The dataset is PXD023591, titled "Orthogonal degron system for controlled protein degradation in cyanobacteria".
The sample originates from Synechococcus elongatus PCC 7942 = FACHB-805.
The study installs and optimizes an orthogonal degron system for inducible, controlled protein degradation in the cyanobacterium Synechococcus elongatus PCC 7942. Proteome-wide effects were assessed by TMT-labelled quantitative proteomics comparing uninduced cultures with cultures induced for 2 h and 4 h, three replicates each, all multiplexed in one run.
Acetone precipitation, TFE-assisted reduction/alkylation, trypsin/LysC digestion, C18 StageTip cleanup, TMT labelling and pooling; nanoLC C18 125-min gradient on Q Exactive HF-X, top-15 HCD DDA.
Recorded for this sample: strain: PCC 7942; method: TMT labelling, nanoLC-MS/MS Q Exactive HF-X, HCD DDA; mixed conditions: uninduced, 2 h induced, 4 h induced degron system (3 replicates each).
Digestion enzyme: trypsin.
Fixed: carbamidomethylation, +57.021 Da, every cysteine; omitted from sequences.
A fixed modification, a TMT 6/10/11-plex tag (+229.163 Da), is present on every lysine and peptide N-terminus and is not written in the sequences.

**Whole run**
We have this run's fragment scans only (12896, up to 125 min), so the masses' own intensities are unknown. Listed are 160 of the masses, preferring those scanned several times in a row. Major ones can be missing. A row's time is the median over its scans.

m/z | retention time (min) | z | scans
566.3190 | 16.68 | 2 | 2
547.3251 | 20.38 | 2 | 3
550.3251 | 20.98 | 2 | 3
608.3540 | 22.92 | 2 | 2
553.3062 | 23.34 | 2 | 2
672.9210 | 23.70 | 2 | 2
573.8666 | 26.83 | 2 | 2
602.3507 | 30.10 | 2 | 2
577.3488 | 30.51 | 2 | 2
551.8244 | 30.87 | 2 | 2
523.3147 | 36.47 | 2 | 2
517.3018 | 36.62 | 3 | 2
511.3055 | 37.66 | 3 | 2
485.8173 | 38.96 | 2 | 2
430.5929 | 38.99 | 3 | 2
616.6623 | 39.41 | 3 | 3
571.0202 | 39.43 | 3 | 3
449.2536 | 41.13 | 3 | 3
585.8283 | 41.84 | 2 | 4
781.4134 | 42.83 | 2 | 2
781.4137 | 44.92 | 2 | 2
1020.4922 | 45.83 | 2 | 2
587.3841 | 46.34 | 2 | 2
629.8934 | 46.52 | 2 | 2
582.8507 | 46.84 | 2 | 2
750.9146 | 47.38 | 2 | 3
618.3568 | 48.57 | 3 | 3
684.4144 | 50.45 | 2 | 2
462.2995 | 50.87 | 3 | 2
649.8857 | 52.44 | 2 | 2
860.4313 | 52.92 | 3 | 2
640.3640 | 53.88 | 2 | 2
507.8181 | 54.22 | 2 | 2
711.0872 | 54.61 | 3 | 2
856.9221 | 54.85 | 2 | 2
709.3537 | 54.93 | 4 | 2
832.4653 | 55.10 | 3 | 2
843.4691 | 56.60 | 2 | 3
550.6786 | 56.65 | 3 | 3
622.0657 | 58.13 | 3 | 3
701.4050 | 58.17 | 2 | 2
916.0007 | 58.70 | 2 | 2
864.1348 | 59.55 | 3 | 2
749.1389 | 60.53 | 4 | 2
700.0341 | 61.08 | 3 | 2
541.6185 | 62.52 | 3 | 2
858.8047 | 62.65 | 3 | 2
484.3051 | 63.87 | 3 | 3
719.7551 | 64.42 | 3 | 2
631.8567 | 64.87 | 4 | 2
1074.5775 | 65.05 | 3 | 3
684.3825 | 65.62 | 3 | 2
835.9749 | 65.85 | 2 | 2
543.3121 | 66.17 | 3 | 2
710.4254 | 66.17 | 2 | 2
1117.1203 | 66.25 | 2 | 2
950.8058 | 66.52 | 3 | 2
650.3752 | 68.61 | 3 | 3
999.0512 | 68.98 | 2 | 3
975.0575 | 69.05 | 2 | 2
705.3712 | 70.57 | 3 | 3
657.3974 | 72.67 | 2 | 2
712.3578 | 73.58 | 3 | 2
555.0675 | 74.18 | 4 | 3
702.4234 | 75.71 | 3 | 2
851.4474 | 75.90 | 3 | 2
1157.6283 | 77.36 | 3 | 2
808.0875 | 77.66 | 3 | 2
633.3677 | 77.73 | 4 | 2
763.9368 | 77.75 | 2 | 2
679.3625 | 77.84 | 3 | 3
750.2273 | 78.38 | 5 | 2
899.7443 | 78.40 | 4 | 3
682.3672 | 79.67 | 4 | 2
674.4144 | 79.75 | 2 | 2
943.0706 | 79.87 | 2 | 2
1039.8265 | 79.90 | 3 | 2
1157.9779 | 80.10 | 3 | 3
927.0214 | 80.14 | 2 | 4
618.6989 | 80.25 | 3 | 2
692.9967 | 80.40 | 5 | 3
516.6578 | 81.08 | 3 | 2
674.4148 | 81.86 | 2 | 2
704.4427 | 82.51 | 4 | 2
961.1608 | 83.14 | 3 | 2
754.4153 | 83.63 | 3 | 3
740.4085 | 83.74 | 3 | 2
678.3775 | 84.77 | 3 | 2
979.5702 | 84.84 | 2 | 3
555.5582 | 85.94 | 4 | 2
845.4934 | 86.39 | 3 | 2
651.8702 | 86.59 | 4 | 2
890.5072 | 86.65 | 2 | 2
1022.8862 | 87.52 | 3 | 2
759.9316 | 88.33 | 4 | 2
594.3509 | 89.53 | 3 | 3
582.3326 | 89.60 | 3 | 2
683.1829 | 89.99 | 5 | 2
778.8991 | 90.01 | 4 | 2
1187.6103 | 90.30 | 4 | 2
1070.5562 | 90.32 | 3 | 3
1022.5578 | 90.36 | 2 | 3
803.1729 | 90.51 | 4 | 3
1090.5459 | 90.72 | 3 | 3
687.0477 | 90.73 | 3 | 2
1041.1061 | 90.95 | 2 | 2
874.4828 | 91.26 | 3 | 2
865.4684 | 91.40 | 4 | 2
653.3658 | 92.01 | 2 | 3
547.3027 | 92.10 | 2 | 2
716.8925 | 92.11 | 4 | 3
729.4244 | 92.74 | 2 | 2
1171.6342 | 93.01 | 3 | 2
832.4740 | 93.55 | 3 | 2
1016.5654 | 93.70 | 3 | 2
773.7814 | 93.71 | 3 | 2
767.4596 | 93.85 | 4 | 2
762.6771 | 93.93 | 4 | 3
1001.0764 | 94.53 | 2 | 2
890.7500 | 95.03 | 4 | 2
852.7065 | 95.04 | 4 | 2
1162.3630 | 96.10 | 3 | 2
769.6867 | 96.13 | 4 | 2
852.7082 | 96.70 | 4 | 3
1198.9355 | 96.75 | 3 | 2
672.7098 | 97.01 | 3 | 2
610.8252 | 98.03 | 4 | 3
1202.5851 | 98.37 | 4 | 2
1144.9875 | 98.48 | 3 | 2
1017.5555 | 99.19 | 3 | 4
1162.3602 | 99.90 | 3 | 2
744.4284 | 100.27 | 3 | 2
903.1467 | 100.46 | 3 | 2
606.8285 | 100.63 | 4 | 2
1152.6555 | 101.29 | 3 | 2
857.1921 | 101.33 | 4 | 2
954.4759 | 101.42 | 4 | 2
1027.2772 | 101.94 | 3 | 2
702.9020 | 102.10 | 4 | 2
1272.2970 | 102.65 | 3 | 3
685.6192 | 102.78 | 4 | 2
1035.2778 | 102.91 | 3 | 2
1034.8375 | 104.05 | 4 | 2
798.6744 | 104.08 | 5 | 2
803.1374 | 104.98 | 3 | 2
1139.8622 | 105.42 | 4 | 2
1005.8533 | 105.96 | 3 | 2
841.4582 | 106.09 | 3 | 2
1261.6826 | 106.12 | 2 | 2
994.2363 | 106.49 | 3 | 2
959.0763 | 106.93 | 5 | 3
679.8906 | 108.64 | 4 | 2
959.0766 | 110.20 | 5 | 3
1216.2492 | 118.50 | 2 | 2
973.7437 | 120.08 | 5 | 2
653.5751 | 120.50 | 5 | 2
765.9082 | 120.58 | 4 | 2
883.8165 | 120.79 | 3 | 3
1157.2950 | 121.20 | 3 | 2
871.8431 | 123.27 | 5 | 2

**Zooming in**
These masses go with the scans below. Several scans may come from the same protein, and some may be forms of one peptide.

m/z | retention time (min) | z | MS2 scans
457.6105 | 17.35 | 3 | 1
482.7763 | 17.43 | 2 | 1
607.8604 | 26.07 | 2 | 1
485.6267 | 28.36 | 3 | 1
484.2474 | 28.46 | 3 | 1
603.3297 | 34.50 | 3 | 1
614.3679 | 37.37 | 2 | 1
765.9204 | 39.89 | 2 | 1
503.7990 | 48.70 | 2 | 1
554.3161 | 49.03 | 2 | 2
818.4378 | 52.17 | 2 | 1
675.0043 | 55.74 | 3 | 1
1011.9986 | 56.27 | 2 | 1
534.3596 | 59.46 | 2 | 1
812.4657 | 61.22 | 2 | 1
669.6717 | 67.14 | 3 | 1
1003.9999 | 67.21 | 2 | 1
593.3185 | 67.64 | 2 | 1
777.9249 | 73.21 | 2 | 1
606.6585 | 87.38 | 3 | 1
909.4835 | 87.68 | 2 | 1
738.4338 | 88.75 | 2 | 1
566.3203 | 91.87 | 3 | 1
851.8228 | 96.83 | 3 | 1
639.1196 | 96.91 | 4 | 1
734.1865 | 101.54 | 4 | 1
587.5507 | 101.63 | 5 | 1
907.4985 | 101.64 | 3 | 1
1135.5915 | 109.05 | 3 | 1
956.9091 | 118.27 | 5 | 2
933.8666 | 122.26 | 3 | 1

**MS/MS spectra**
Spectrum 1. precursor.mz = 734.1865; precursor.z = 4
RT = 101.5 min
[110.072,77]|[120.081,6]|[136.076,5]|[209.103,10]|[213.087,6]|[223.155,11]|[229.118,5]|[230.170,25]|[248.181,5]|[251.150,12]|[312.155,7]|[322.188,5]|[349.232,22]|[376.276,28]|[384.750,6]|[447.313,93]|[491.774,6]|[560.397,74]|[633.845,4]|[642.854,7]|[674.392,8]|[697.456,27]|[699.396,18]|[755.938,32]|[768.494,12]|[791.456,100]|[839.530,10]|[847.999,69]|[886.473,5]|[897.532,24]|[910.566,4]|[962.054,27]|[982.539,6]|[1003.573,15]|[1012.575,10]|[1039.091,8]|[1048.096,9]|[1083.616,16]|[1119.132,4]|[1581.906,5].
Best hit: TETLPDREILLAIVETAAAHLAK - 0.99
Source protein: PD-(D/E)XK endonuclease-like domain-containing protein (Synpcc7942_1156, Q31P33)
Fragment assignments: [(110.072, "H immonium"), (209.103, "int(AH)"), (213.087, "int(PD)"), (223.155, "int(HL-28)"), (229.118, "int(VE)"), (230.170, "tag ion"), (251.150, "int(HL)"), (322.188, "int(AHL)"), (349.232, "y4^2+"), (376.276, "y1"), (384.750, "y5^2+"), (447.313, "y2"), (560.397, "y3"), (633.845, "b9-18^2+"), (642.854, "b9^2+"), (674.392, "b4"), (697.456, "y4"), (699.396, "b10^2+"), (755.938, "b11^2+"), (768.494, "y5"), (791.456, "b12^2+"), (839.530, "y6"), (847.999, "b13^2+"), (886.473, "b6"), (897.532, "b14^2+"), (910.566, "y7"), (962.054, "b15^2+"), (1003.573, "b16-18^2+"), (1012.575, "b16^2+"), (1039.091, "b17-18^2+"), (1048.096, "b17^2+"), (1083.616, "b18^2+"), (1119.132, "b19^2+"), (1581.906, "b12")]

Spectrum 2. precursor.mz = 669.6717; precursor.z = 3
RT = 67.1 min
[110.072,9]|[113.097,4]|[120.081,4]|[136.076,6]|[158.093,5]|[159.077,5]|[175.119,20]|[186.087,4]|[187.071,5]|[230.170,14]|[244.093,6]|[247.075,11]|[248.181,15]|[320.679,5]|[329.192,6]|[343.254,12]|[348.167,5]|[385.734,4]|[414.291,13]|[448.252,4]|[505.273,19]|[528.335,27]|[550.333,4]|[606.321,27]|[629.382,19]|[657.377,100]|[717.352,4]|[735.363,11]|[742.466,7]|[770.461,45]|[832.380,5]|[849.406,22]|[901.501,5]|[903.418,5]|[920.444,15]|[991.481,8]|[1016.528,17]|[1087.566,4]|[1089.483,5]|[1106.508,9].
Best hit: LANELMDAANETGSSVR - 0.99
Source protein: Small ribosomal subunit protein uS7 (rpsG, Q31PV3)
Fragment assignments: [(158.093, "y1-17"), (159.077, "int(TG)"), (175.119, "y1"), (186.087, "int(AN)"), (187.071, "int(DA)"), (230.170, "tag ion"), (244.093, "int(NE)"), (247.075, "int(MD)"), (343.254, "b1"), (414.291, "b2"), (448.252, "y4"), (505.273, "y5"), (528.335, "b3"), (606.321, "y6"), (629.382, "a4"), (657.377, "b4"), (717.352, "y7-18"), (735.363, "y7"), (742.466, "a5"), (770.461, "b5"), (832.380, "y8-17"), (849.406, "y8"), (901.501, "b6"), (903.418, "y9-17"), (920.444, "y9"), (991.481, "y10"), (1016.528, "b7"), (1087.566, "b8"), (1089.483, "y11-17"), (1106.508, "y11")]

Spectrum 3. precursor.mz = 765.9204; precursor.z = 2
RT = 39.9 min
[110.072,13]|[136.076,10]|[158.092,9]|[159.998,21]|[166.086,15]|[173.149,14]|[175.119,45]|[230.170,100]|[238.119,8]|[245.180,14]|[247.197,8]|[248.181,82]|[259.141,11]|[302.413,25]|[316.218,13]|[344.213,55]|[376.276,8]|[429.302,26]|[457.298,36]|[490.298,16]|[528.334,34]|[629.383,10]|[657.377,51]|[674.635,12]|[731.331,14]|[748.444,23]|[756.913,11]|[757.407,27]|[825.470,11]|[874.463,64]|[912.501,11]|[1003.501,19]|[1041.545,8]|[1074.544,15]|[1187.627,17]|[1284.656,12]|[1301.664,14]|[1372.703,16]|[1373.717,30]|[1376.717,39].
Best hit: NLAEPASETLTR - 0.99
Source protein: PD-(D/E)XK endonuclease-like domain-containing protein (Synpcc7942_1156, Q31P33)
Fragment assignments: [(158.092, "y1-17"), (175.119, "y1"), (230.170, "tag ion"), (259.141, "y2-17"), (316.218, "a1"), (344.213, "b1"), (429.302, "a2"), (457.298, "b2"), (490.298, "y4"), (528.334, "b3"), (629.383, "a4"), (657.377, "b4"), (756.913, "p-18^2+"), (757.407, "p-17^2+"), (825.470, "b6"), (874.463, "y8"), (912.501, "b7"), (1003.501, "y9"), (1041.545, "b8"), (1074.544, "y10"), (1187.627, "y11")]

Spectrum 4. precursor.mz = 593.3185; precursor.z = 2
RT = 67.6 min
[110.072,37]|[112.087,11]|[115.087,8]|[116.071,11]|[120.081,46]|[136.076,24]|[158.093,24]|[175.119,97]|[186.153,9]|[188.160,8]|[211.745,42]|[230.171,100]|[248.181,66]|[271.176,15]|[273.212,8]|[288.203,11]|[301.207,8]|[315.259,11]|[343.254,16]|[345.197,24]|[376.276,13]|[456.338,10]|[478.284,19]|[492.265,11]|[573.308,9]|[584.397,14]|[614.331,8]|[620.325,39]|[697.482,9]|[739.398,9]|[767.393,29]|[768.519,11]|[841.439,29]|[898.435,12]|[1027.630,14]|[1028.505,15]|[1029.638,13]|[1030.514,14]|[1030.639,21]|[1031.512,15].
Best hit: DFQFMLR - 0.99
Source protein: Sulfite reductase [ferredoxin] (sir, P30008)
Fragment assignments: [(112.087, "R-17 immonium"), (120.081, "F immonium"), (158.093, "y1-17"), (175.119, "y1"), (230.171, "tag ion"), (271.176, "y2-17"), (288.203, "y2"), (345.197, "b1"), (492.265, "b2"), (620.325, "b3"), (739.398, "a4"), (767.393, "b4"), (841.439, "y6"), (898.435, "b5")]

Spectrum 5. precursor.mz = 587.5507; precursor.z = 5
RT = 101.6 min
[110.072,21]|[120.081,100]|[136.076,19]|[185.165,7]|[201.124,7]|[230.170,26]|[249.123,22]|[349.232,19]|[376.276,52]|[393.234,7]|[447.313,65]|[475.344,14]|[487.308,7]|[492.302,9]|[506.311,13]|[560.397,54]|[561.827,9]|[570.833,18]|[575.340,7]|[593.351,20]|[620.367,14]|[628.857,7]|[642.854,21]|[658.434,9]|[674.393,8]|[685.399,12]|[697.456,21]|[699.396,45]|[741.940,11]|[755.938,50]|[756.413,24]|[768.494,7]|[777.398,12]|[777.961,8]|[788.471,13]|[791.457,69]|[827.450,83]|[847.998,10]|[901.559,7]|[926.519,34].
Same neutral mass as scan 1, at another charge and at about the same time. Recurring here: scan 1's b12^2+, b13^2+, y1, y2, y3, y4, y4^2+ and y5.
Best hit: TETLPDREILLAIVETAAAHLAK - 0.99
Source protein: PD-(D/E)XK endonuclease-like domain-containing protein (Synpcc7942_1156, Q31P33)
Fragment assignments: [(110.072, "H immonium"), (230.170, "tag ion"), (349.232, "y4^2+"), (376.276, "y1"), (447.313, "y2"), (506.311, "y8^2+"), (560.397, "y3"), (561.827, "y9-18^2+"), (570.833, "y9^2+"), (620.367, "y10^2+"), (642.854, "b9^2+"), (674.393, "b4"), (697.456, "y4"), (699.396, "b10^2+"), (755.938, "b11^2+"), (768.494, "y5"), (791.457, "b12^2+"), (847.998, "b13^2+")]

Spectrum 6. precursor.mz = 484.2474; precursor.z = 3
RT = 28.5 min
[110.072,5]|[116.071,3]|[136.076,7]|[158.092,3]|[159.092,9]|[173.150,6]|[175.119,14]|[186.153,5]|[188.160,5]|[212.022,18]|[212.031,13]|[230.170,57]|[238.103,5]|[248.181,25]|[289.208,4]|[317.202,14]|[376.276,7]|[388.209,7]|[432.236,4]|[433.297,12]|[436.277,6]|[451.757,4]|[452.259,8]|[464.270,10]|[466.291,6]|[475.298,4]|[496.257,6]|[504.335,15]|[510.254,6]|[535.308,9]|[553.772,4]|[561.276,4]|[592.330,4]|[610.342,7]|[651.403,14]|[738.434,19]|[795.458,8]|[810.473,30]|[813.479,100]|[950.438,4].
Best hit: DRPEYEWAR - 0.90
Source protein: Sulfite reductase [ferredoxin] (sir, P30008)
Fragment assignments: [(136.076, "Y immonium"), (158.092, "y1-17"), (159.092, "W immonium"), (175.119, "y1"), (230.170, "tag ion"), (317.202, "a1"), (432.236, "y3"), (510.254, "b6^2+"), (553.772, "y8^2+"), (561.276, "y4"), (950.438, "y7")]

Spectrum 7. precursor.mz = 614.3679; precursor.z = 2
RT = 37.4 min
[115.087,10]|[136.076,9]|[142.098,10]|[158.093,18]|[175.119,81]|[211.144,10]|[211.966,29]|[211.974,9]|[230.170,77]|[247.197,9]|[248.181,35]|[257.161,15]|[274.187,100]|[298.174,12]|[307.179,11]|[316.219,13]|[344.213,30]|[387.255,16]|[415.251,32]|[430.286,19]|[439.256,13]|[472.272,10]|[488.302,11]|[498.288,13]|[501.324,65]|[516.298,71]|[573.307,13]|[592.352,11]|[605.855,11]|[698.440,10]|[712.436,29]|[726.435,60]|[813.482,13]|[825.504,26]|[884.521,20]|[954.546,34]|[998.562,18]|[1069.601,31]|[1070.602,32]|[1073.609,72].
Best hit: NATPLVEVR - 0.99
Source protein: Small ribosomal subunit protein uS7 (rpsG, Q31PV3)
Fragment assignments: [(158.093, "y1-17"), (175.119, "y1"), (211.144, "int(PL)"), (230.170, "tag ion"), (257.161, "y2-17"), (274.187, "y2"), (316.219, "a1"), (344.213, "b1"), (387.255, "a2"), (415.251, "b2"), (439.256, "int(PLVE)"), (488.302, "a3"), (498.288, "b3-18"), (516.298, "b3"), (605.855, "p-17^2+"), (698.440, "a5"), (712.436, "y6"), (726.435, "b5"), (813.482, "y7"), (825.504, "b6"), (884.521, "y8"), (954.546, "b7")]

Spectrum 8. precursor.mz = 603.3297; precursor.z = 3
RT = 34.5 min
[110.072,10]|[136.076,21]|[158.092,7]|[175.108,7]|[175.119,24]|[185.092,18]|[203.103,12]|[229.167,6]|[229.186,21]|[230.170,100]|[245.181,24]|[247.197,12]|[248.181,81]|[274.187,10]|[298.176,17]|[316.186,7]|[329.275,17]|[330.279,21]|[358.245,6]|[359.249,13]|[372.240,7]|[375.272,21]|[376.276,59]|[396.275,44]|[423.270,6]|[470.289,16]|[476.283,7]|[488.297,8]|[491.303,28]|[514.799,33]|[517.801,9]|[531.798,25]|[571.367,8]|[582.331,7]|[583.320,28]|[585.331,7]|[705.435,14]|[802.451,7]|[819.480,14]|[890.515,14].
Best hit: RVGGATYQVPM(ox)EVR - 0.60
Source protein: Small ribosomal subunit protein uS7 (rpsG, Q31PV3), if the peptide is right
Fragment assignments: [(136.076, "Y immonium"), (158.092, "y1-17"), (175.119, "y1"), (230.170, "tag ion"), (274.187, "y2"), (531.798, "b8^2+"), (583.320, "y5-64")]

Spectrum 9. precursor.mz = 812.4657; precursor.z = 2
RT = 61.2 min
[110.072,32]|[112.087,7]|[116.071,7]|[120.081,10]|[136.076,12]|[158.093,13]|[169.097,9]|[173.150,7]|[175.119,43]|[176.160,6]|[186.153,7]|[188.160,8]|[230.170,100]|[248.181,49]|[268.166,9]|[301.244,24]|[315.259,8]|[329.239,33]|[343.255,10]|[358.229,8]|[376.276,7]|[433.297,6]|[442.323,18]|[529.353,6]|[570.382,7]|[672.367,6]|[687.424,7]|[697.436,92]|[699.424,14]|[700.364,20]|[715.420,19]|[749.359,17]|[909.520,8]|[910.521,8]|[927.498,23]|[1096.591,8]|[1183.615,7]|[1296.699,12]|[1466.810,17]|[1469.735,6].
Best hit: VLSGEPDPAVLAAR - 0.90
Source protein: Sulfite reductase [ferredoxin] (sir, P30008)
Fragment assignments: [(112.087, "R-17 immonium"), (158.093, "y1-17"), (175.119, "y1"), (230.170, "tag ion"), (268.166, "int(PAV)"), (301.244, "a1"), (329.239, "b1"), (442.323, "b2"), (529.353, "b3"), (687.424, "a5"), (697.436, "y7"), (715.420, "b5"), (909.520, "y9"), (910.521, "y9 13C"), (927.498, "b7")]

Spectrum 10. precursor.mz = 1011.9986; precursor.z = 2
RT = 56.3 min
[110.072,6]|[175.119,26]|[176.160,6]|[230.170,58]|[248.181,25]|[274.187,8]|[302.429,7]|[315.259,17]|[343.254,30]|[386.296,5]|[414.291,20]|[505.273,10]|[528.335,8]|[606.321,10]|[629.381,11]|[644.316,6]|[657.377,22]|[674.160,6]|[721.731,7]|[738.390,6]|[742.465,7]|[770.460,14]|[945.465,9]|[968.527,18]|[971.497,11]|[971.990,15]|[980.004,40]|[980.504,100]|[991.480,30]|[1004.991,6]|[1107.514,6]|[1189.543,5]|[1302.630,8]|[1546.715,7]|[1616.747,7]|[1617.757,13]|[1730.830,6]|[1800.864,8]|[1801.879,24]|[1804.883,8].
Relative to scan 2, this peptide measures about 15.99 Da heavier. Recurring here: scan 2's b2, b3, b4, b5, y1, y5, y6 and y10.
Best hit: LANELM(ox)DAANETGSSVR - 0.99
Source protein: Small ribosomal subunit protein uS7 (rpsG, Q31PV3)
Fragment assignments: [(175.119, "y1"), (230.170, "tag ion"), (274.187, "y2"), (315.259, "a1"), (343.254, "b1"), (386.296, "a2"), (414.291, "b2"), (505.273, "y5"), (528.335, "b3"), (606.321, "y6"), (629.381, "a4"), (657.377, "b4"), (742.465, "a5"), (770.460, "b5"), (968.527, "b7-64"), (980.004, "p-64^2+"), (991.480, "y10"), (1189.543, "y12-64"), (1302.630, "y13-64"), (1616.747, "y16-64")]

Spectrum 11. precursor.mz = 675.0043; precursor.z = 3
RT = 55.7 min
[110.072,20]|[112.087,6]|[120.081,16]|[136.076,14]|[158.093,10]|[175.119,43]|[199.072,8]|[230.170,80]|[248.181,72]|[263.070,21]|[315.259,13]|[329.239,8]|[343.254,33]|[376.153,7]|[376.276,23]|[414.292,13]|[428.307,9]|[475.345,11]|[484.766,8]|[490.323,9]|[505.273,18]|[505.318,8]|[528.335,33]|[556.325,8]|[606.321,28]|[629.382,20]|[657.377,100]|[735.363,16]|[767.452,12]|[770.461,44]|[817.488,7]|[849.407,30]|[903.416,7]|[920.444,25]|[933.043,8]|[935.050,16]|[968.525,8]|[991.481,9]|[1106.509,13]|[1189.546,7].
The same neutral mass as scan 10, in a different charge state. Shared peaks include scan 10's b2, b3, b4, b5, y1, y5, y6 and y10.
Best hit: LANELM(ox)DAANETGSSVR - 0.99
Source protein: Small ribosomal subunit protein uS7 (rpsG, Q31PV3)
Fragment assignments: [(112.087, "R-17 immonium"), (158.093, "y1-17"), (175.119, "y1"), (230.170, "tag ion"), (263.070, "int(M(ox)D)"), (315.259, "a1"), (343.254, "b1"), (376.153, "int(LM(ox)D)"), (414.292, "b2"), (505.273, "y5"), (528.335, "b3"), (606.321, "y6"), (629.382, "a4"), (657.377, "b4"), (735.363, "y7"), (770.461, "b5"), (849.407, "y8"), (903.416, "y9-17"), (920.444, "y9"), (968.525, "b7-64"), (991.481, "y10"), (1106.509, "y11"), (1189.546, "y12-64")]

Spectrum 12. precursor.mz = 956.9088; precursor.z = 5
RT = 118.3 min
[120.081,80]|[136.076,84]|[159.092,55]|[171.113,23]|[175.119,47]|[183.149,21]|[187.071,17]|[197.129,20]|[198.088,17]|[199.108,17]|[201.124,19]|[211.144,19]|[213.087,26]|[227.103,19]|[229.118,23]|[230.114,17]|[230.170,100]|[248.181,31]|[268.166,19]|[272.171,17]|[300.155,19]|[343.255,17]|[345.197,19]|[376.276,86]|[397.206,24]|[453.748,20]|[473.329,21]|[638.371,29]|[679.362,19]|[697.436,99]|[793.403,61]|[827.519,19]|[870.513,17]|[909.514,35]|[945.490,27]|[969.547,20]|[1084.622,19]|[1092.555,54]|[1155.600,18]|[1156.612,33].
Against scan 9, this peptide measures about 3156.59 Da heavier. Shared peaks include scan 9's y1, y7 and y9.
Best hit: TYANNIADLLTPESGAYYELWLDGEKVLSGEPDPAVLAAR - 0.60
Source protein: Sulfite reductase [ferredoxin] (sir, P30008), if the peptide is right
Fragment assignments: [(136.076, "Y immonium"), (159.092, "W immonium"), (175.119, "y1"), (230.170, "tag ion"), (268.166, "int(PAV)"), (300.155, "int(IAD)"), (679.362, "b4"), (697.436, "y7"), (793.403, "b5"), (909.514, "y9"), (969.547, "y17^2+"), (1092.555, "b8")]

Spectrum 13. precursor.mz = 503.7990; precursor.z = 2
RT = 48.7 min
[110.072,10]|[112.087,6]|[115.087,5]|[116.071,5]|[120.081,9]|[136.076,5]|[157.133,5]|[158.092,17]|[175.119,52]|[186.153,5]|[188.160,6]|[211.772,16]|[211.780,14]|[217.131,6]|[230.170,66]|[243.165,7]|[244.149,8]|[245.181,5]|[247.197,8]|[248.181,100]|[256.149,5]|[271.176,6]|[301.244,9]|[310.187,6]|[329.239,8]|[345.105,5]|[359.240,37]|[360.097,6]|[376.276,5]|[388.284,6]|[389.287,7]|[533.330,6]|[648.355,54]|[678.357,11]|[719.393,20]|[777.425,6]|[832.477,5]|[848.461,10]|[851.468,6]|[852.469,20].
Best hit: VGFDALR - 0.99
Source protein: Sulfite reductase [ferredoxin] (sir, P30008)
Fragment assignments: [(112.087, "R-17 immonium"), (120.081, "F immonium"), (158.092, "y1-17"), (175.119, "y1"), (230.170, "tag ion"), (271.176, "y2-17"), (301.244, "a1"), (329.239, "b1"), (359.240, "y3"), (533.330, "b3"), (648.355, "b4"), (678.357, "y6"), (719.393, "b5"), (832.477, "b6")]

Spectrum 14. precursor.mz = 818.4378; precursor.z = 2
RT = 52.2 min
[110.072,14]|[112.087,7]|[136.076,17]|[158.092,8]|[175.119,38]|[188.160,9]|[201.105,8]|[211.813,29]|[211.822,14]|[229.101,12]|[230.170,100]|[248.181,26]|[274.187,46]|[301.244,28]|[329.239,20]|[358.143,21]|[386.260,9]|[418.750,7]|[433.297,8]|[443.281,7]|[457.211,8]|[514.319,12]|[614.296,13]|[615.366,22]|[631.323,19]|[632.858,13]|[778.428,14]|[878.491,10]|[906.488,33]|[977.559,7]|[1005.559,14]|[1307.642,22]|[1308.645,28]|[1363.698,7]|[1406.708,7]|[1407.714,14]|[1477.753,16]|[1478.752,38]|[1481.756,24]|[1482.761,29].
Best hit: VGGATYQVPMEVR - 0.99
Source protein: Small ribosomal subunit protein uS7 (rpsG, Q31PV3)
Fragment assignments: [(112.087, "R-17 immonium"), (136.076, "Y immonium"), (158.092, "y1-17"), (175.119, "y1"), (201.105, "int(PM-28)"), (229.101, "int(PM)"), (230.170, "tag ion"), (274.187, "y2"), (301.244, "a1"), (329.239, "b1"), (358.143, "int(PME)"), (386.260, "b2"), (443.281, "b3"), (457.211, "int(VPME)"), (514.319, "b4"), (614.296, "y5-17"), (615.366, "b5"), (631.323, "y5"), (778.428, "b6"), (878.491, "a7"), (906.488, "b7"), (977.559, "a8"), (1005.559, "b8"), (1307.642, "y12"), (1308.645, "y12 13C")]

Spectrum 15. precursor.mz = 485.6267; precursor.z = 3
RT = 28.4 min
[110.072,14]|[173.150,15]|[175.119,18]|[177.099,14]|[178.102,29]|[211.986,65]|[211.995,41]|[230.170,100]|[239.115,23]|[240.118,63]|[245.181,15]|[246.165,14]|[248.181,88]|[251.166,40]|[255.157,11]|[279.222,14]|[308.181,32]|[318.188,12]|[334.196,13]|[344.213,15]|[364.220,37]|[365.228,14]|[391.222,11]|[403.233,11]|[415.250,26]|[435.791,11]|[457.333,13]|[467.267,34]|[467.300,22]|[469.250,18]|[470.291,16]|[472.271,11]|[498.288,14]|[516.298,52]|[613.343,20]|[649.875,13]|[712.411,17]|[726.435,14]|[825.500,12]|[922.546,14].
Compared with scan 7, this peptide measures about 227.14 Da heavier. The peaks in common include scan 7's b1, b2, b3, b5, b6 and y1.
Best hit: NATPLVEVRAR - 0.99
Source protein: Small ribosomal subunit protein uS7 (rpsG, Q31PV3)
Fragment assignments: [(175.119, "y1"), (230.170, "tag ion"), (251.166, "y4^2+"), (344.213, "b1"), (415.250, "b2"), (470.291, "y8^2+"), (498.288, "b3-18"), (516.298, "b3"), (712.411, "y6-17"), (726.435, "b5"), (825.500, "b6"), (922.546, "y8-17")]

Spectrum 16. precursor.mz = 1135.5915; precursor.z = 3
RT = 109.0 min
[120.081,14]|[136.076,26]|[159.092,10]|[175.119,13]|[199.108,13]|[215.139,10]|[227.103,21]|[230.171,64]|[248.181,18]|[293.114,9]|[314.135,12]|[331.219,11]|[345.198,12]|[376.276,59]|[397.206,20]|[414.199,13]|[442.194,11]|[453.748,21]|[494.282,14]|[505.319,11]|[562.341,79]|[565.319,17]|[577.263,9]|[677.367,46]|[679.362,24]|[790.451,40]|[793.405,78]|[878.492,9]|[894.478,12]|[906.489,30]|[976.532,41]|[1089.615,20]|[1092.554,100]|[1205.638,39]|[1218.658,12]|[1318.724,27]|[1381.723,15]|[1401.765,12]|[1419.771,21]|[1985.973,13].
Best hit: TYANNIADLLTPESGAYYELWLDGEK - 0.90
Source protein: Sulfite reductase [ferredoxin] (sir, P30008)
Fragment assignments: [(136.076, "Y immonium"), (159.092, "W immonium"), (199.108, "int(TP)"), (215.139, "int(LT)"), (227.103, "int(PE)"), (230.171, "tag ion"), (293.114, "int(YE)"), (314.135, "int(PES)"), (331.219, "b1"), (376.276, "y1"), (414.199, "int(NIAD)"), (442.194, "int(PESGA)"), (494.282, "b2"), (505.319, "y2"), (562.341, "y3"), (565.319, "b3"), (677.367, "y4"), (679.362, "b4"), (790.451, "y5"), (793.405, "b5"), (878.492, "a6"), (906.489, "b6"), (976.532, "y6"), (1089.615, "y7"), (1092.554, "b8"), (1205.638, "b9"), (1218.658, "y8"), (1318.724, "b10"), (1381.723, "y9"), (1401.765, "b11-18"), (1419.771, "b11"), (1985.973, "y15")]

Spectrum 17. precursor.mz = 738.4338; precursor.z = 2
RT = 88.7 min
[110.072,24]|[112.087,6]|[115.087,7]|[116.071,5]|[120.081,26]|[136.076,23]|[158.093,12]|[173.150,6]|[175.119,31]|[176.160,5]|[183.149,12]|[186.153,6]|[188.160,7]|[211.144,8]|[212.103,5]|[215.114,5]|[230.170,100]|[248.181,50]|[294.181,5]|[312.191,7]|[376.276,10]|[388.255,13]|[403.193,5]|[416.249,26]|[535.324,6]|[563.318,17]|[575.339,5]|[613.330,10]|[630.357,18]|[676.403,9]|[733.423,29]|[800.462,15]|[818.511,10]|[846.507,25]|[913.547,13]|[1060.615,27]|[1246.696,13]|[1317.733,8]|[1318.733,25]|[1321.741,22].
Best hit: WFLGLPITSGR - 0.99
Source protein: Sulfite reductase [ferredoxin] (sir, P30008)
Fragment assignments: [(112.087, "R-17 immonium"), (120.081, "F immonium"), (158.093, "y1-17"), (175.119, "y1"), (183.149, "int(LP-28)"), (211.144, "int(LP)"), (215.114, "y2-17"), (230.170, "tag ion"), (294.181, "int(PIT-18)"), (312.191, "int(PIT)"), (388.255, "a1"), (403.193, "y4-17"), (416.249, "b1"), (535.324, "a2"), (563.318, "b2"), (613.330, "y6-17"), (630.357, "y6"), (676.403, "b3"), (733.423, "b4"), (800.462, "y8"), (818.511, "a5"), (846.507, "b5"), (913.547, "y9"), (1060.615, "y10")]

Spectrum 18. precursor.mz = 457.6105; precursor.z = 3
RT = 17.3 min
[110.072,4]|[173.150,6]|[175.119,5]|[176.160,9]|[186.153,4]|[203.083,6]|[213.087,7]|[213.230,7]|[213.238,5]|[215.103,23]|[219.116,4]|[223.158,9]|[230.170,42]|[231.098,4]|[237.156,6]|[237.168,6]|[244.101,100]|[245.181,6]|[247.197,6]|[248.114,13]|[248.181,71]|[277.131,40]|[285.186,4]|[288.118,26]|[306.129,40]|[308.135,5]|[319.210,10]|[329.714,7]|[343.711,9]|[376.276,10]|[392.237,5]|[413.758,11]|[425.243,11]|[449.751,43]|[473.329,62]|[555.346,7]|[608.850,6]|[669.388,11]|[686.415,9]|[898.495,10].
Best hit: RSVNPDPK - 0.99
Source protein: Small ribosomal subunit protein uS7 (rpsG, Q31PV3)
Fragment assignments: [(230.170, "tag ion"), (237.156, "b2^2+"), (237.168, "y2^2+"), (343.711, "b4^2+"), (376.276, "y1"), (392.237, "b5^2+"), (449.751, "b6^2+"), (473.329, "y2"), (555.346, "b3-17"), (669.388, "b4-17"), (686.415, "b4"), (898.495, "b6")]

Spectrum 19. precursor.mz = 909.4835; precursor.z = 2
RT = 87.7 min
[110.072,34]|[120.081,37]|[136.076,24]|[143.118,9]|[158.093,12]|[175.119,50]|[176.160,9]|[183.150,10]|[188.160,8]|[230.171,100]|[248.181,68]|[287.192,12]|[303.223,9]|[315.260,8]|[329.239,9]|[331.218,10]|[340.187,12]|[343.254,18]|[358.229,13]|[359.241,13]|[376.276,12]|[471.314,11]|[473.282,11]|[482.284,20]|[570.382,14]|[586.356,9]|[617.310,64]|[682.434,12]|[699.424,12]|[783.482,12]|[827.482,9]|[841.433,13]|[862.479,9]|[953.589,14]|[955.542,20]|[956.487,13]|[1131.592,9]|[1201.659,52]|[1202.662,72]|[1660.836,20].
Best hit: TGNDPLELFEQAVR - 0.90
Source protein: Small ribosomal subunit protein uS7 (rpsG, Q31PV3)
Fragment assignments: [(120.081, "F immonium"), (158.093, "y1-17"), (175.119, "y1"), (230.171, "tag ion"), (303.223, "a1"), (331.218, "b1"), (340.187, "int(PLE)"), (473.282, "y4"), (617.310, "b4"), (862.479, "y7"), (956.487, "b7"), (1201.659, "y10"), (1202.662, "y10 13C")]

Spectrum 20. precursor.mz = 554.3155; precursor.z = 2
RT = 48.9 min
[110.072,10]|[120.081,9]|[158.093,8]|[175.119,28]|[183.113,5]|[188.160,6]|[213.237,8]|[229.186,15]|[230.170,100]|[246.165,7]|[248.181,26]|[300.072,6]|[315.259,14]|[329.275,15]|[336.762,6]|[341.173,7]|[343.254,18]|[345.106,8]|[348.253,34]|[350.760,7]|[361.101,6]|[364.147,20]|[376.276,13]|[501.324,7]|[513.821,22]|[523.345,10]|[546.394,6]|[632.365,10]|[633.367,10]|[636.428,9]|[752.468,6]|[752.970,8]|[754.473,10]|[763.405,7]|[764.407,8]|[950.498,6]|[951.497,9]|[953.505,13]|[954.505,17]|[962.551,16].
Best hit: LASMMVAR - 0.99
Source protein: Small ribosomal subunit protein uS7 (rpsG, Q31PV3)
Fragment assignments: [(158.093, "y1-17"), (175.119, "y1"), (230.170, "tag ion"), (315.259, "a1"), (343.254, "b1"), (501.324, "b3"), (632.365, "b4"), (763.405, "b5")]

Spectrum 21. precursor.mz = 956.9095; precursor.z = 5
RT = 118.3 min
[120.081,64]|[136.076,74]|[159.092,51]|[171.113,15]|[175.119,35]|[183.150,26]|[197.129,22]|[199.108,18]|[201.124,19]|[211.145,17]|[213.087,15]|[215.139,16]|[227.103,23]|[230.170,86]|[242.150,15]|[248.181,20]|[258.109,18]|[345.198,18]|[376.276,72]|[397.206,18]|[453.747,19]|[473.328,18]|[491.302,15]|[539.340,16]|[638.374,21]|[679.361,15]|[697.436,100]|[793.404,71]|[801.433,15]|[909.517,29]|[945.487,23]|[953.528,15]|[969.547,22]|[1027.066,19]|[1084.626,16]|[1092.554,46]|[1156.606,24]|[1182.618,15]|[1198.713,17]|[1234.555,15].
Against scan 16, this peptide measures about 1375.76 Da heavier. The peaks in common include scan 16's b4, b5 and b8.
Best hit: TYANNIADLLTPESGAYYELWLDGEKVLSGEPDPAVLAAR - 0.60
Source protein: Sulfite reductase [ferredoxin] (sir, P30008), if the peptide is right
Fragment assignments: [(136.076, "Y immonium"), (159.092, "W immonium"), (171.113, "int(AV)"), (175.119, "y1"), (197.129, "int(LT-18)"), (199.108, "int(TP)"), (201.124, "int(LS)"), (213.087, "int(PD)"), (215.139, "int(LT)"), (227.103, "int(PE)"), (230.170, "tag ion"), (679.361, "b4"), (697.436, "y7"), (793.404, "b5"), (909.517, "y9"), (969.547, "y17^2+"), (1027.066, "y18^2+"), (1092.554, "b8"), (1182.618, "y12")]

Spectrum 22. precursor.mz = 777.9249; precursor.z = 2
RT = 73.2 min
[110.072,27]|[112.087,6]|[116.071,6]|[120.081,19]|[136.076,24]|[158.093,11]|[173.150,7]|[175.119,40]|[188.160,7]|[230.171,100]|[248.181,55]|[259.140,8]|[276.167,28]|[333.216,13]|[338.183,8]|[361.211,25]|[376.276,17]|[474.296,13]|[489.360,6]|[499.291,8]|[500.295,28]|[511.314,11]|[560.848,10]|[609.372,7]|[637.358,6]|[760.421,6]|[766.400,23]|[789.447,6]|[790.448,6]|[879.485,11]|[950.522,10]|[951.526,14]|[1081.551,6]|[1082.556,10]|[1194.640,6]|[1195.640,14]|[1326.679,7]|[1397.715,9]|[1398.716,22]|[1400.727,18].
Best hit: MLYEIAISETR - 0.99
Source protein: PD-(D/E)XK endonuclease-like domain-containing protein (Synpcc7942_1156, Q31P33)
Fragment assignments: [(112.087, "R-17 immonium"), (136.076, "Y immonium"), (158.093, "y1-17"), (175.119, "y1"), (230.171, "tag ion"), (259.140, "y2-17"), (276.167, "y2"), (333.216, "a1"), (361.211, "b1"), (474.296, "b2"), (637.358, "b3"), (766.400, "b4"), (789.447, "y7"), (790.448, "y7 13C"), (879.485, "b5"), (950.522, "b6"), (1081.551, "y9"), (1194.640, "y10")]

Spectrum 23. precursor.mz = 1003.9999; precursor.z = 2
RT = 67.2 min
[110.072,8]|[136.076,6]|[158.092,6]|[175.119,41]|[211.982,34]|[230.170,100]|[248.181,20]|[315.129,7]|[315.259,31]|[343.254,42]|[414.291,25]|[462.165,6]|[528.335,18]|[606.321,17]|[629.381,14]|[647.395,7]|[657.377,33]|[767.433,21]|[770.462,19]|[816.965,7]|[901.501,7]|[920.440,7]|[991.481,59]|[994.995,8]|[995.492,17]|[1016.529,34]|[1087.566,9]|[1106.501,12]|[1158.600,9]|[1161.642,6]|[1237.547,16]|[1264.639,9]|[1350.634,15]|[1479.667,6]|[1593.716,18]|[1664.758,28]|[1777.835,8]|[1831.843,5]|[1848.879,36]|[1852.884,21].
The same neutral mass as scan 2, at another charge and at about the same time. Recurring here: scan 2's b6, b7, b8, y1, y6, y9, y10 and y11.
Best hit: LANELMDAANETGSSVR - 0.99
Source protein: Small ribosomal subunit protein uS7 (rpsG, Q31PV3)
Fragment assignments: [(158.092, "y1-17"), (175.119, "y1"), (230.170, "tag ion"), (315.129, "int(ANE)"), (315.259, "a1"), (343.254, "b1"), (414.291, "b2"), (528.335, "b3"), (606.321, "y6"), (629.381, "a4"), (657.377, "b4"), (770.462, "b5"), (901.501, "b6"), (920.440, "y9"), (991.481, "y10"), (994.995, "p-18^2+"), (995.492, "p-17^2+"), (1016.529, "b7"), (1087.566, "b8"), (1106.501, "y11"), (1158.600, "b9"), (1237.547, "y12"), (1350.634, "y13"), (1479.667, "y14"), (1593.716, "y15"), (1664.758, "y16")]

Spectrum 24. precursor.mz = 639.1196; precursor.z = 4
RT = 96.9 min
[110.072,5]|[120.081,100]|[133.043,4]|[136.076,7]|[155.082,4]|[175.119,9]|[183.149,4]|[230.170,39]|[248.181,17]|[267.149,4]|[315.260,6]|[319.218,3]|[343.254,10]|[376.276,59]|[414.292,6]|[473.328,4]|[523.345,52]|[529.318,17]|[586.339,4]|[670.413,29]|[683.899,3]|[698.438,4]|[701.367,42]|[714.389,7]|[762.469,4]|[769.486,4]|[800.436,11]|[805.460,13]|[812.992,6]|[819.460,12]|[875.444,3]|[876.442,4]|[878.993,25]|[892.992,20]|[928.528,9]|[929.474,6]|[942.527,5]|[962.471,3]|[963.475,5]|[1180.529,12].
Best hit: LADGDVETQLRPLFVFFK - 0.99
Source protein: Sulfite reductase [ferredoxin] (sir, P30008)
Fragment assignments: [(120.081, "F immonium"), (230.170, "tag ion"), (315.260, "a1"), (343.254, "b1"), (376.276, "y1"), (414.292, "b2"), (523.345, "y2"), (529.318, "b3"), (586.339, "b4"), (670.413, "y3"), (698.438, "y9^2+"), (701.367, "b5"), (714.389, "b11^2+"), (762.469, "y10^2+"), (769.486, "y4"), (800.436, "b6"), (812.992, "y11^2+"), (819.460, "b13^2+"), (892.992, "b14^2+"), (929.474, "b7"), (942.527, "b15^2+")]

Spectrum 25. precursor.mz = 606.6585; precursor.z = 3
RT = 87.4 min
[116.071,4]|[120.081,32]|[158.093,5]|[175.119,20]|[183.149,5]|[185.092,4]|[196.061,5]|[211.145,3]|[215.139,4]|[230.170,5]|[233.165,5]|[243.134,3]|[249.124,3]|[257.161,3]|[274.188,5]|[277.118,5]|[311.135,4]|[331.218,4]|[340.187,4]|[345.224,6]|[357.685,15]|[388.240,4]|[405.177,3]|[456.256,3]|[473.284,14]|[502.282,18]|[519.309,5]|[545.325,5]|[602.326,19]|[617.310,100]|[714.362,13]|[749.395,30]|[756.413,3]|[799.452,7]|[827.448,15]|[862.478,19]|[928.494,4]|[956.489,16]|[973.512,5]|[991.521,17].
Same neutral mass as scan 19, in a different charge state and at about the same time. Shared peaks include scan 19's b1, b4, b7, y1, y4 and y7.
Best hit: TGNDPLELFEQAVR - 0.99
Source protein: Small ribosomal subunit protein uS7 (rpsG, Q31PV3)
Fragment assignments: [(120.081, "F immonium"), (158.093, "y1-17"), (175.119, "y1"), (183.149, "int(PL-28)"), (211.145, "int(PL)"), (215.139, "int(LE-28)"), (230.170, "tag ion"), (243.134, "int(LE)"), (249.124, "int(FE-28)"), (257.161, "y2-17"), (274.188, "y2"), (277.118, "int(FE)"), (331.218, "b1"), (340.187, "int(PLE)"), (345.224, "y3"), (388.240, "b2"), (405.177, "int(FEQ)"), (456.256, "y4-17"), (473.284, "y4"), (502.282, "b3"), (602.326, "y5"), (617.310, "b4"), (714.362, "b5"), (749.395, "y6"), (799.452, "a6"), (827.448, "b6"), (862.478, "y7"), (928.494, "a7"), (956.489, "b7"), (973.512, "y8-18"), (991.521, "y8")]

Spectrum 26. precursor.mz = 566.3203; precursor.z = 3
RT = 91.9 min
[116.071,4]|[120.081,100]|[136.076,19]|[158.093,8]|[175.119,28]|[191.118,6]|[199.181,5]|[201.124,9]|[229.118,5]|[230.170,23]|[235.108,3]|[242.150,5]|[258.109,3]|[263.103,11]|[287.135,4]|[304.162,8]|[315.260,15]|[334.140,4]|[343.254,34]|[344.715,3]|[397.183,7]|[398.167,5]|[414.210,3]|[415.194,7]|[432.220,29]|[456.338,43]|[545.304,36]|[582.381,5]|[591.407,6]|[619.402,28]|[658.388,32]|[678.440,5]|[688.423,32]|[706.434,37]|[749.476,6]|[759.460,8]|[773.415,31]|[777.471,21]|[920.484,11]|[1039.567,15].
Best hit: ILYSAFDLIQER - 0.99
Source protein: Small ribosomal subunit protein uS7 (rpsG, Q31PV3)
Fragment assignments: [(120.081, "F immonium"), (136.076, "Y immonium"), (158.093, "y1-17"), (175.119, "y1"), (201.124, "int(DL-28)"), (229.118, "int(DL)"), (230.170, "tag ion"), (235.108, "int(FD-28)"), (242.150, "int(IQ)"), (258.109, "int(QE)"), (263.103, "int(FD)"), (287.135, "y2-17"), (304.162, "y2"), (315.260, "a1"), (334.140, "int(AFD)"), (343.254, "b1"), (414.210, "y3-18"), (415.194, "y3-17"), (432.220, "y3"), (456.338, "b2"), (545.304, "y4"), (591.407, "a3"), (619.402, "b3"), (658.388, "y5"), (678.440, "a4"), (688.423, "b4-18"), (706.434, "b4"), (749.476, "a5"), (759.460, "b5-18"), (773.415, "y6"), (777.471, "b5"), (920.484, "y7"), (1039.567, "b7")]

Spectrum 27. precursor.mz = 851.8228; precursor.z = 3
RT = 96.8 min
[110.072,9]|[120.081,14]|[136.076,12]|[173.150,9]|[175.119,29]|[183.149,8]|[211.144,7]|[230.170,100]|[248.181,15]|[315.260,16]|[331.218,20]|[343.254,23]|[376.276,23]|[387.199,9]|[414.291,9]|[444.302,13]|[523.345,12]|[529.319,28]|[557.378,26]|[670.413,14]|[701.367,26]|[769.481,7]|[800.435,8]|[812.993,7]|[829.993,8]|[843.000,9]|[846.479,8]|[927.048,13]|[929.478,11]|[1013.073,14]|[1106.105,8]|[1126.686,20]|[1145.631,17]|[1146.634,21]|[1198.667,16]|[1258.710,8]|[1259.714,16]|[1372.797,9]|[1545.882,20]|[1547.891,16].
The same neutral mass as scan 24, in a different charge state and at about the same time. The peaks in common include that scan's b5, b6, b7, y1, y2, y3, y4 and y11^2+.
Best hit: LADGDVETQLRPLFVFFK - 0.99
Source protein: Sulfite reductase [ferredoxin] (sir, P30008)
Fragment assignments: [(120.081, "F immonium"), (230.170, "tag ion"), (315.260, "a1"), (343.254, "b1"), (376.276, "y1"), (414.291, "b2"), (523.345, "y2"), (529.319, "b3"), (670.413, "y3"), (701.367, "b5"), (769.481, "y4"), (800.435, "b6"), (812.993, "y11^2+"), (927.048, "y13^2+"), (929.478, "b7"), (1013.073, "y15^2+"), (1106.105, "y17^2+"), (1126.686, "y7")]

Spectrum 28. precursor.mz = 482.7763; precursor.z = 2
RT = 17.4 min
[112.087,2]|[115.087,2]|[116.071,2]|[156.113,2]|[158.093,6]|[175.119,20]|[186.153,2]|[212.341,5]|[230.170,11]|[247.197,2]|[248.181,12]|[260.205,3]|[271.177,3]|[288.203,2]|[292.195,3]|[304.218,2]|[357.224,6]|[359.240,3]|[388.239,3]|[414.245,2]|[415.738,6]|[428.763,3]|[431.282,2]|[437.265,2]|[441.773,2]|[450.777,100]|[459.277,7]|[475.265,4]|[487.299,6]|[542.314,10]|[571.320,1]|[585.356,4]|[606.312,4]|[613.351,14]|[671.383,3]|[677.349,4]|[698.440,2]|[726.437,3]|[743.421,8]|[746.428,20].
Best hit: GTAM(ox)ALR - 0.99
Source protein: Small ribosomal subunit protein uS7 (rpsG, Q31PV3)
Fragment assignments: [(112.087, "R-17 immonium"), (158.093, "y1-17"), (175.119, "y1"), (230.170, "tag ion"), (271.177, "y2-17"), (288.203, "y2"), (359.240, "y3"), (388.239, "b2"), (431.282, "a3"), (450.777, "p-64^2+"), (459.277, "b3"), (542.314, "b4-64"), (606.312, "b4"), (613.351, "b5-64"), (677.349, "b5"), (726.437, "b6-64")]

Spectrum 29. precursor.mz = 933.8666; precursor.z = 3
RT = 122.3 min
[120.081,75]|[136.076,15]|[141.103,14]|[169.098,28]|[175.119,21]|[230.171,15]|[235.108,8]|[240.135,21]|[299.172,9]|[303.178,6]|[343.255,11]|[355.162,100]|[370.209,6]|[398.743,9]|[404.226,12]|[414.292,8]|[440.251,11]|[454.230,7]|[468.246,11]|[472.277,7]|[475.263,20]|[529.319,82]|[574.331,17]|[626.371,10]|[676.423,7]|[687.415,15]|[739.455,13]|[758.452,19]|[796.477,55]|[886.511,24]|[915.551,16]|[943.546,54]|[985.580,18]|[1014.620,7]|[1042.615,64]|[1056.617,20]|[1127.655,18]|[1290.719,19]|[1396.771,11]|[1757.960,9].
Best hit: LADPLGFVPAADIYAAVQAIVATQR - 0.90
Source protein: Sulfite reductase [ferredoxin] (sir, P30008)
Fragment assignments: [(120.081, "F immonium"), (136.076, "Y immonium"), (141.103, "int(PA-28)"), (169.098, "int(PA)"), (175.119, "y1"), (230.171, "tag ion"), (235.108, "int(YA)"), (240.135, "int(PAA)"), (299.172, "int(AVQ)"), (303.178, "y2"), (343.255, "b1"), (355.162, "int(PAAD)"), (370.209, "int(AAVQ)"), (404.226, "y3"), (414.292, "b2"), (468.246, "int(PAADI)"), (475.263, "y4"), (529.319, "b3"), (574.331, "y5"), (626.371, "b4"), (687.415, "y6"), (739.455, "b5"), (758.452, "y7"), (796.477, "b6"), (886.511, "y8"), (915.551, "a7"), (943.546, "b7"), (985.580, "y9"), (1014.620, "a8"), (1042.615, "b8"), (1056.617, "y10"), (1127.655, "y11"), (1290.719, "y12"), (1396.771, "b12"), (1757.960, "y17")]

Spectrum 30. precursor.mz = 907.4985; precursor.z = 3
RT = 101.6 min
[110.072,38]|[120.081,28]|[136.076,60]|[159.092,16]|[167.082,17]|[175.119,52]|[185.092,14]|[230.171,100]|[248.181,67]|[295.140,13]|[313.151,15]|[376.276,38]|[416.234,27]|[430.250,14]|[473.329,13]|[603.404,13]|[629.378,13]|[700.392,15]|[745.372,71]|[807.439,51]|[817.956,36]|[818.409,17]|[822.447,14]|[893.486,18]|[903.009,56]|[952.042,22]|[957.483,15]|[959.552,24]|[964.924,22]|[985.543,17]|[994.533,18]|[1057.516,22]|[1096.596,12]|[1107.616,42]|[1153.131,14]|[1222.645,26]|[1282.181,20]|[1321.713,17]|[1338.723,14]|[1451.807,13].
Best hit: ADSLSDRLQALVDLTAAYQTALR - 0.90
Source protein: PD-(D/E)XK endonuclease-like domain-containing protein (Synpcc7942_1156, Q31P33)
Fragment assignments: [(136.076, "Y immonium"), (175.119, "y1"), (230.171, "tag ion"), (416.234, "b2"), (700.392, "b11^2+"), (807.439, "b13^2+"), (818.409, "b6"), (822.447, "y7"), (893.486, "y8"), (952.042, "y17^2+"), (957.483, "b7-17"), (985.543, "b17^2+"), (994.533, "y9"), (1107.616, "y10"), (1153.131, "y21^2+"), (1222.645, "y11"), (1321.713, "y12")]

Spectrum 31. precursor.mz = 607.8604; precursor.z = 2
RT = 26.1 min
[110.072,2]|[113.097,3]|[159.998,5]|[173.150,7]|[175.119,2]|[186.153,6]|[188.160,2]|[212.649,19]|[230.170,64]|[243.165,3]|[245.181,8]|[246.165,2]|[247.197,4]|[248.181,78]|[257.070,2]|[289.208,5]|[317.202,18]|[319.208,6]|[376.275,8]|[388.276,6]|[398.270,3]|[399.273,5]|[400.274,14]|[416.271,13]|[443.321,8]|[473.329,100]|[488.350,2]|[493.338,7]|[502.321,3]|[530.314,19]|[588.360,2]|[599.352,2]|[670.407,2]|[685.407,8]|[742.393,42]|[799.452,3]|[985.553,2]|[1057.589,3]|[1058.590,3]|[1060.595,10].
Relative to scan 18, the neutral mass is about 156.10 Da lighter. Shared peaks include that scan's y1 and y2. Shifted by that mass: that scan's b4 to 530.314 (b3 here), b6 to 742.393 (b5 here).
Best hit: SVNPDPK - 0.99
Source protein: Small ribosomal subunit protein uS7 (rpsG, Q31PV3)
Fragment assignments: [(230.170, "tag ion"), (289.208, "a1"), (317.202, "b1"), (376.275, "y1"), (388.276, "a2"), (416.271, "b2"), (473.329, "y2"), (502.321, "a3"), (530.314, "b3"), (588.360, "y3"), (599.352, "p-17^2+"), (685.407, "y4"), (742.393, "b5"), (799.452, "y5")]

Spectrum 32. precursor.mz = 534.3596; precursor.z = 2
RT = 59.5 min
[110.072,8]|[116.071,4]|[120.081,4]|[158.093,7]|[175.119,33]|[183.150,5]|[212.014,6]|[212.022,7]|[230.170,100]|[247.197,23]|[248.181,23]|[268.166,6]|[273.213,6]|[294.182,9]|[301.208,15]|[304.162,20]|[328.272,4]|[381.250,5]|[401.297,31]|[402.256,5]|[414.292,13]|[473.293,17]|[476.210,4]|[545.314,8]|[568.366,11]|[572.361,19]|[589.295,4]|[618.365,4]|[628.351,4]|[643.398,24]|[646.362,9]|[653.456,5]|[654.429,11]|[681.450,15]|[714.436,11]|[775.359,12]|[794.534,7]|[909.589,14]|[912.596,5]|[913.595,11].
Best hit: ALPGLLVR - 0.99
Source protein: Sulfite reductase [ferredoxin] (sir, P30008)
Fragment assignments: [(158.093, "y1-17"), (175.119, "y1"), (230.170, "tag ion"), (268.166, "int(LPG)"), (273.213, "a1"), (301.208, "b1"), (381.250, "int(LPGL)"), (414.292, "b2"), (568.366, "b4"), (653.456, "a5"), (654.429, "y6"), (681.450, "b5"), (794.534, "b6")]

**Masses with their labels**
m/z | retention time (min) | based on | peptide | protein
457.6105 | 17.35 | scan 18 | RSVNPDPK | rpsG
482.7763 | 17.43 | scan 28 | GTAM(ox)ALR | rpsG
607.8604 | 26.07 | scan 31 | SVNPDPK | rpsG
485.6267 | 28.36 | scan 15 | NATPLVEVRAR | rpsG
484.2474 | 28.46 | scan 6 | DRPEYEWAR | sir
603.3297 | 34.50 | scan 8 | RVGGATYQVPM(ox)EVR (uncertain) | rpsG, if the peptide is right
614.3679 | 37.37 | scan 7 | NATPLVEVR | rpsG
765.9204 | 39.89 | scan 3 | NLAEPASETLTR | PD-(D/E)XK endonuclease-like domain-containing protein (Q31P33)
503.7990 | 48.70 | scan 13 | VGFDALR | sir
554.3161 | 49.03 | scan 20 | LASMMVAR | rpsG
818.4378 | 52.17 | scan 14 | VGGATYQVPMEVR | rpsG
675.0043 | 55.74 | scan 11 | LANELM(ox)DAANETGSSVR | rpsG
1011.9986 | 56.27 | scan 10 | LANELM(ox)DAANETGSSVR | rpsG
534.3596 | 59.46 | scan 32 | ALPGLLVR | sir
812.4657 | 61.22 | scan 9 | VLSGEPDPAVLAAR | sir
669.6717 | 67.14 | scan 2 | LANELMDAANETGSSVR | rpsG
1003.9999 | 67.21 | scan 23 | LANELMDAANETGSSVR | rpsG
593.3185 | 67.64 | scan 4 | DFQFMLR | sir
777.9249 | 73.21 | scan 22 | MLYEIAISETR | PD-(D/E)XK endonuclease-like domain-containing protein (Q31P33)
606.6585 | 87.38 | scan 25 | TGNDPLELFEQAVR | rpsG
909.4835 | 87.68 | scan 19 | TGNDPLELFEQAVR | rpsG
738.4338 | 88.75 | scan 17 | WFLGLPITSGR | sir
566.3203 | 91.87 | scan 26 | ILYSAFDLIQER | rpsG
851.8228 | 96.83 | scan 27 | LADGDVETQLRPLFVFFK | sir
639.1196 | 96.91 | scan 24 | LADGDVETQLRPLFVFFK | sir
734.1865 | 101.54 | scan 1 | TETLPDREILLAIVETAAAHLAK | PD-(D/E)XK endonuclease-like domain-containing protein (Q31P33)
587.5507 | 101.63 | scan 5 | TETLPDREILLAIVETAAAHLAK | PD-(D/E)XK endonuclease-like domain-containing protein (Q31P33)
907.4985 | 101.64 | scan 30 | ADSLSDRLQALVDLTAAYQTALR | PD-(D/E)XK endonuclease-like domain-containing protein (Q31P33)
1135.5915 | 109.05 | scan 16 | TYANNIADLLTPESGAYYELWLDGEK | sir
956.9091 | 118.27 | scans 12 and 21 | TYANNIADLLTPESGAYYELWLDGEKVLSGEPDPAVLAAR (uncertain) | sir, if the peptide is right
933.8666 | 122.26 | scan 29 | LADPLGFVPAADIYAAVQAIVATQR | sir

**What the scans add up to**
- Scans 1, 3, 5, 22 and 30: 4 peptides of PD-(D/E)XK endonuclease-like domain-containing protein (Synpcc7942_1156, Q31P33). These scans cover residues 99-121, 278-288, 396-407 and 656-678 of its 865 residues.
- Scans 2, 7, 10, 11, 14, 15, 18, 19, 20, 23, 25, 26, 28 and 31: 10 peptides of Small ribosomal subunit protein uS7 (rpsG, Q31PV3). These scans cover residues 10-17, 22-29, 42-78, 80-92, 96-102 and 120-136 of its 156 residues. Scan 8 may belong here too.
- Scans 4, 6, 9, 13, 16, 17, 24, 27, 29 and 32: 9 peptides of Sulfite reductase [ferredoxin] (sir, P30008). These scans cover residues 67-73, 153-201, 280-304, 366-376, 462-469, 534-551 and 567-573 of its 624 residues. Scans 12 and 21 may belong here too.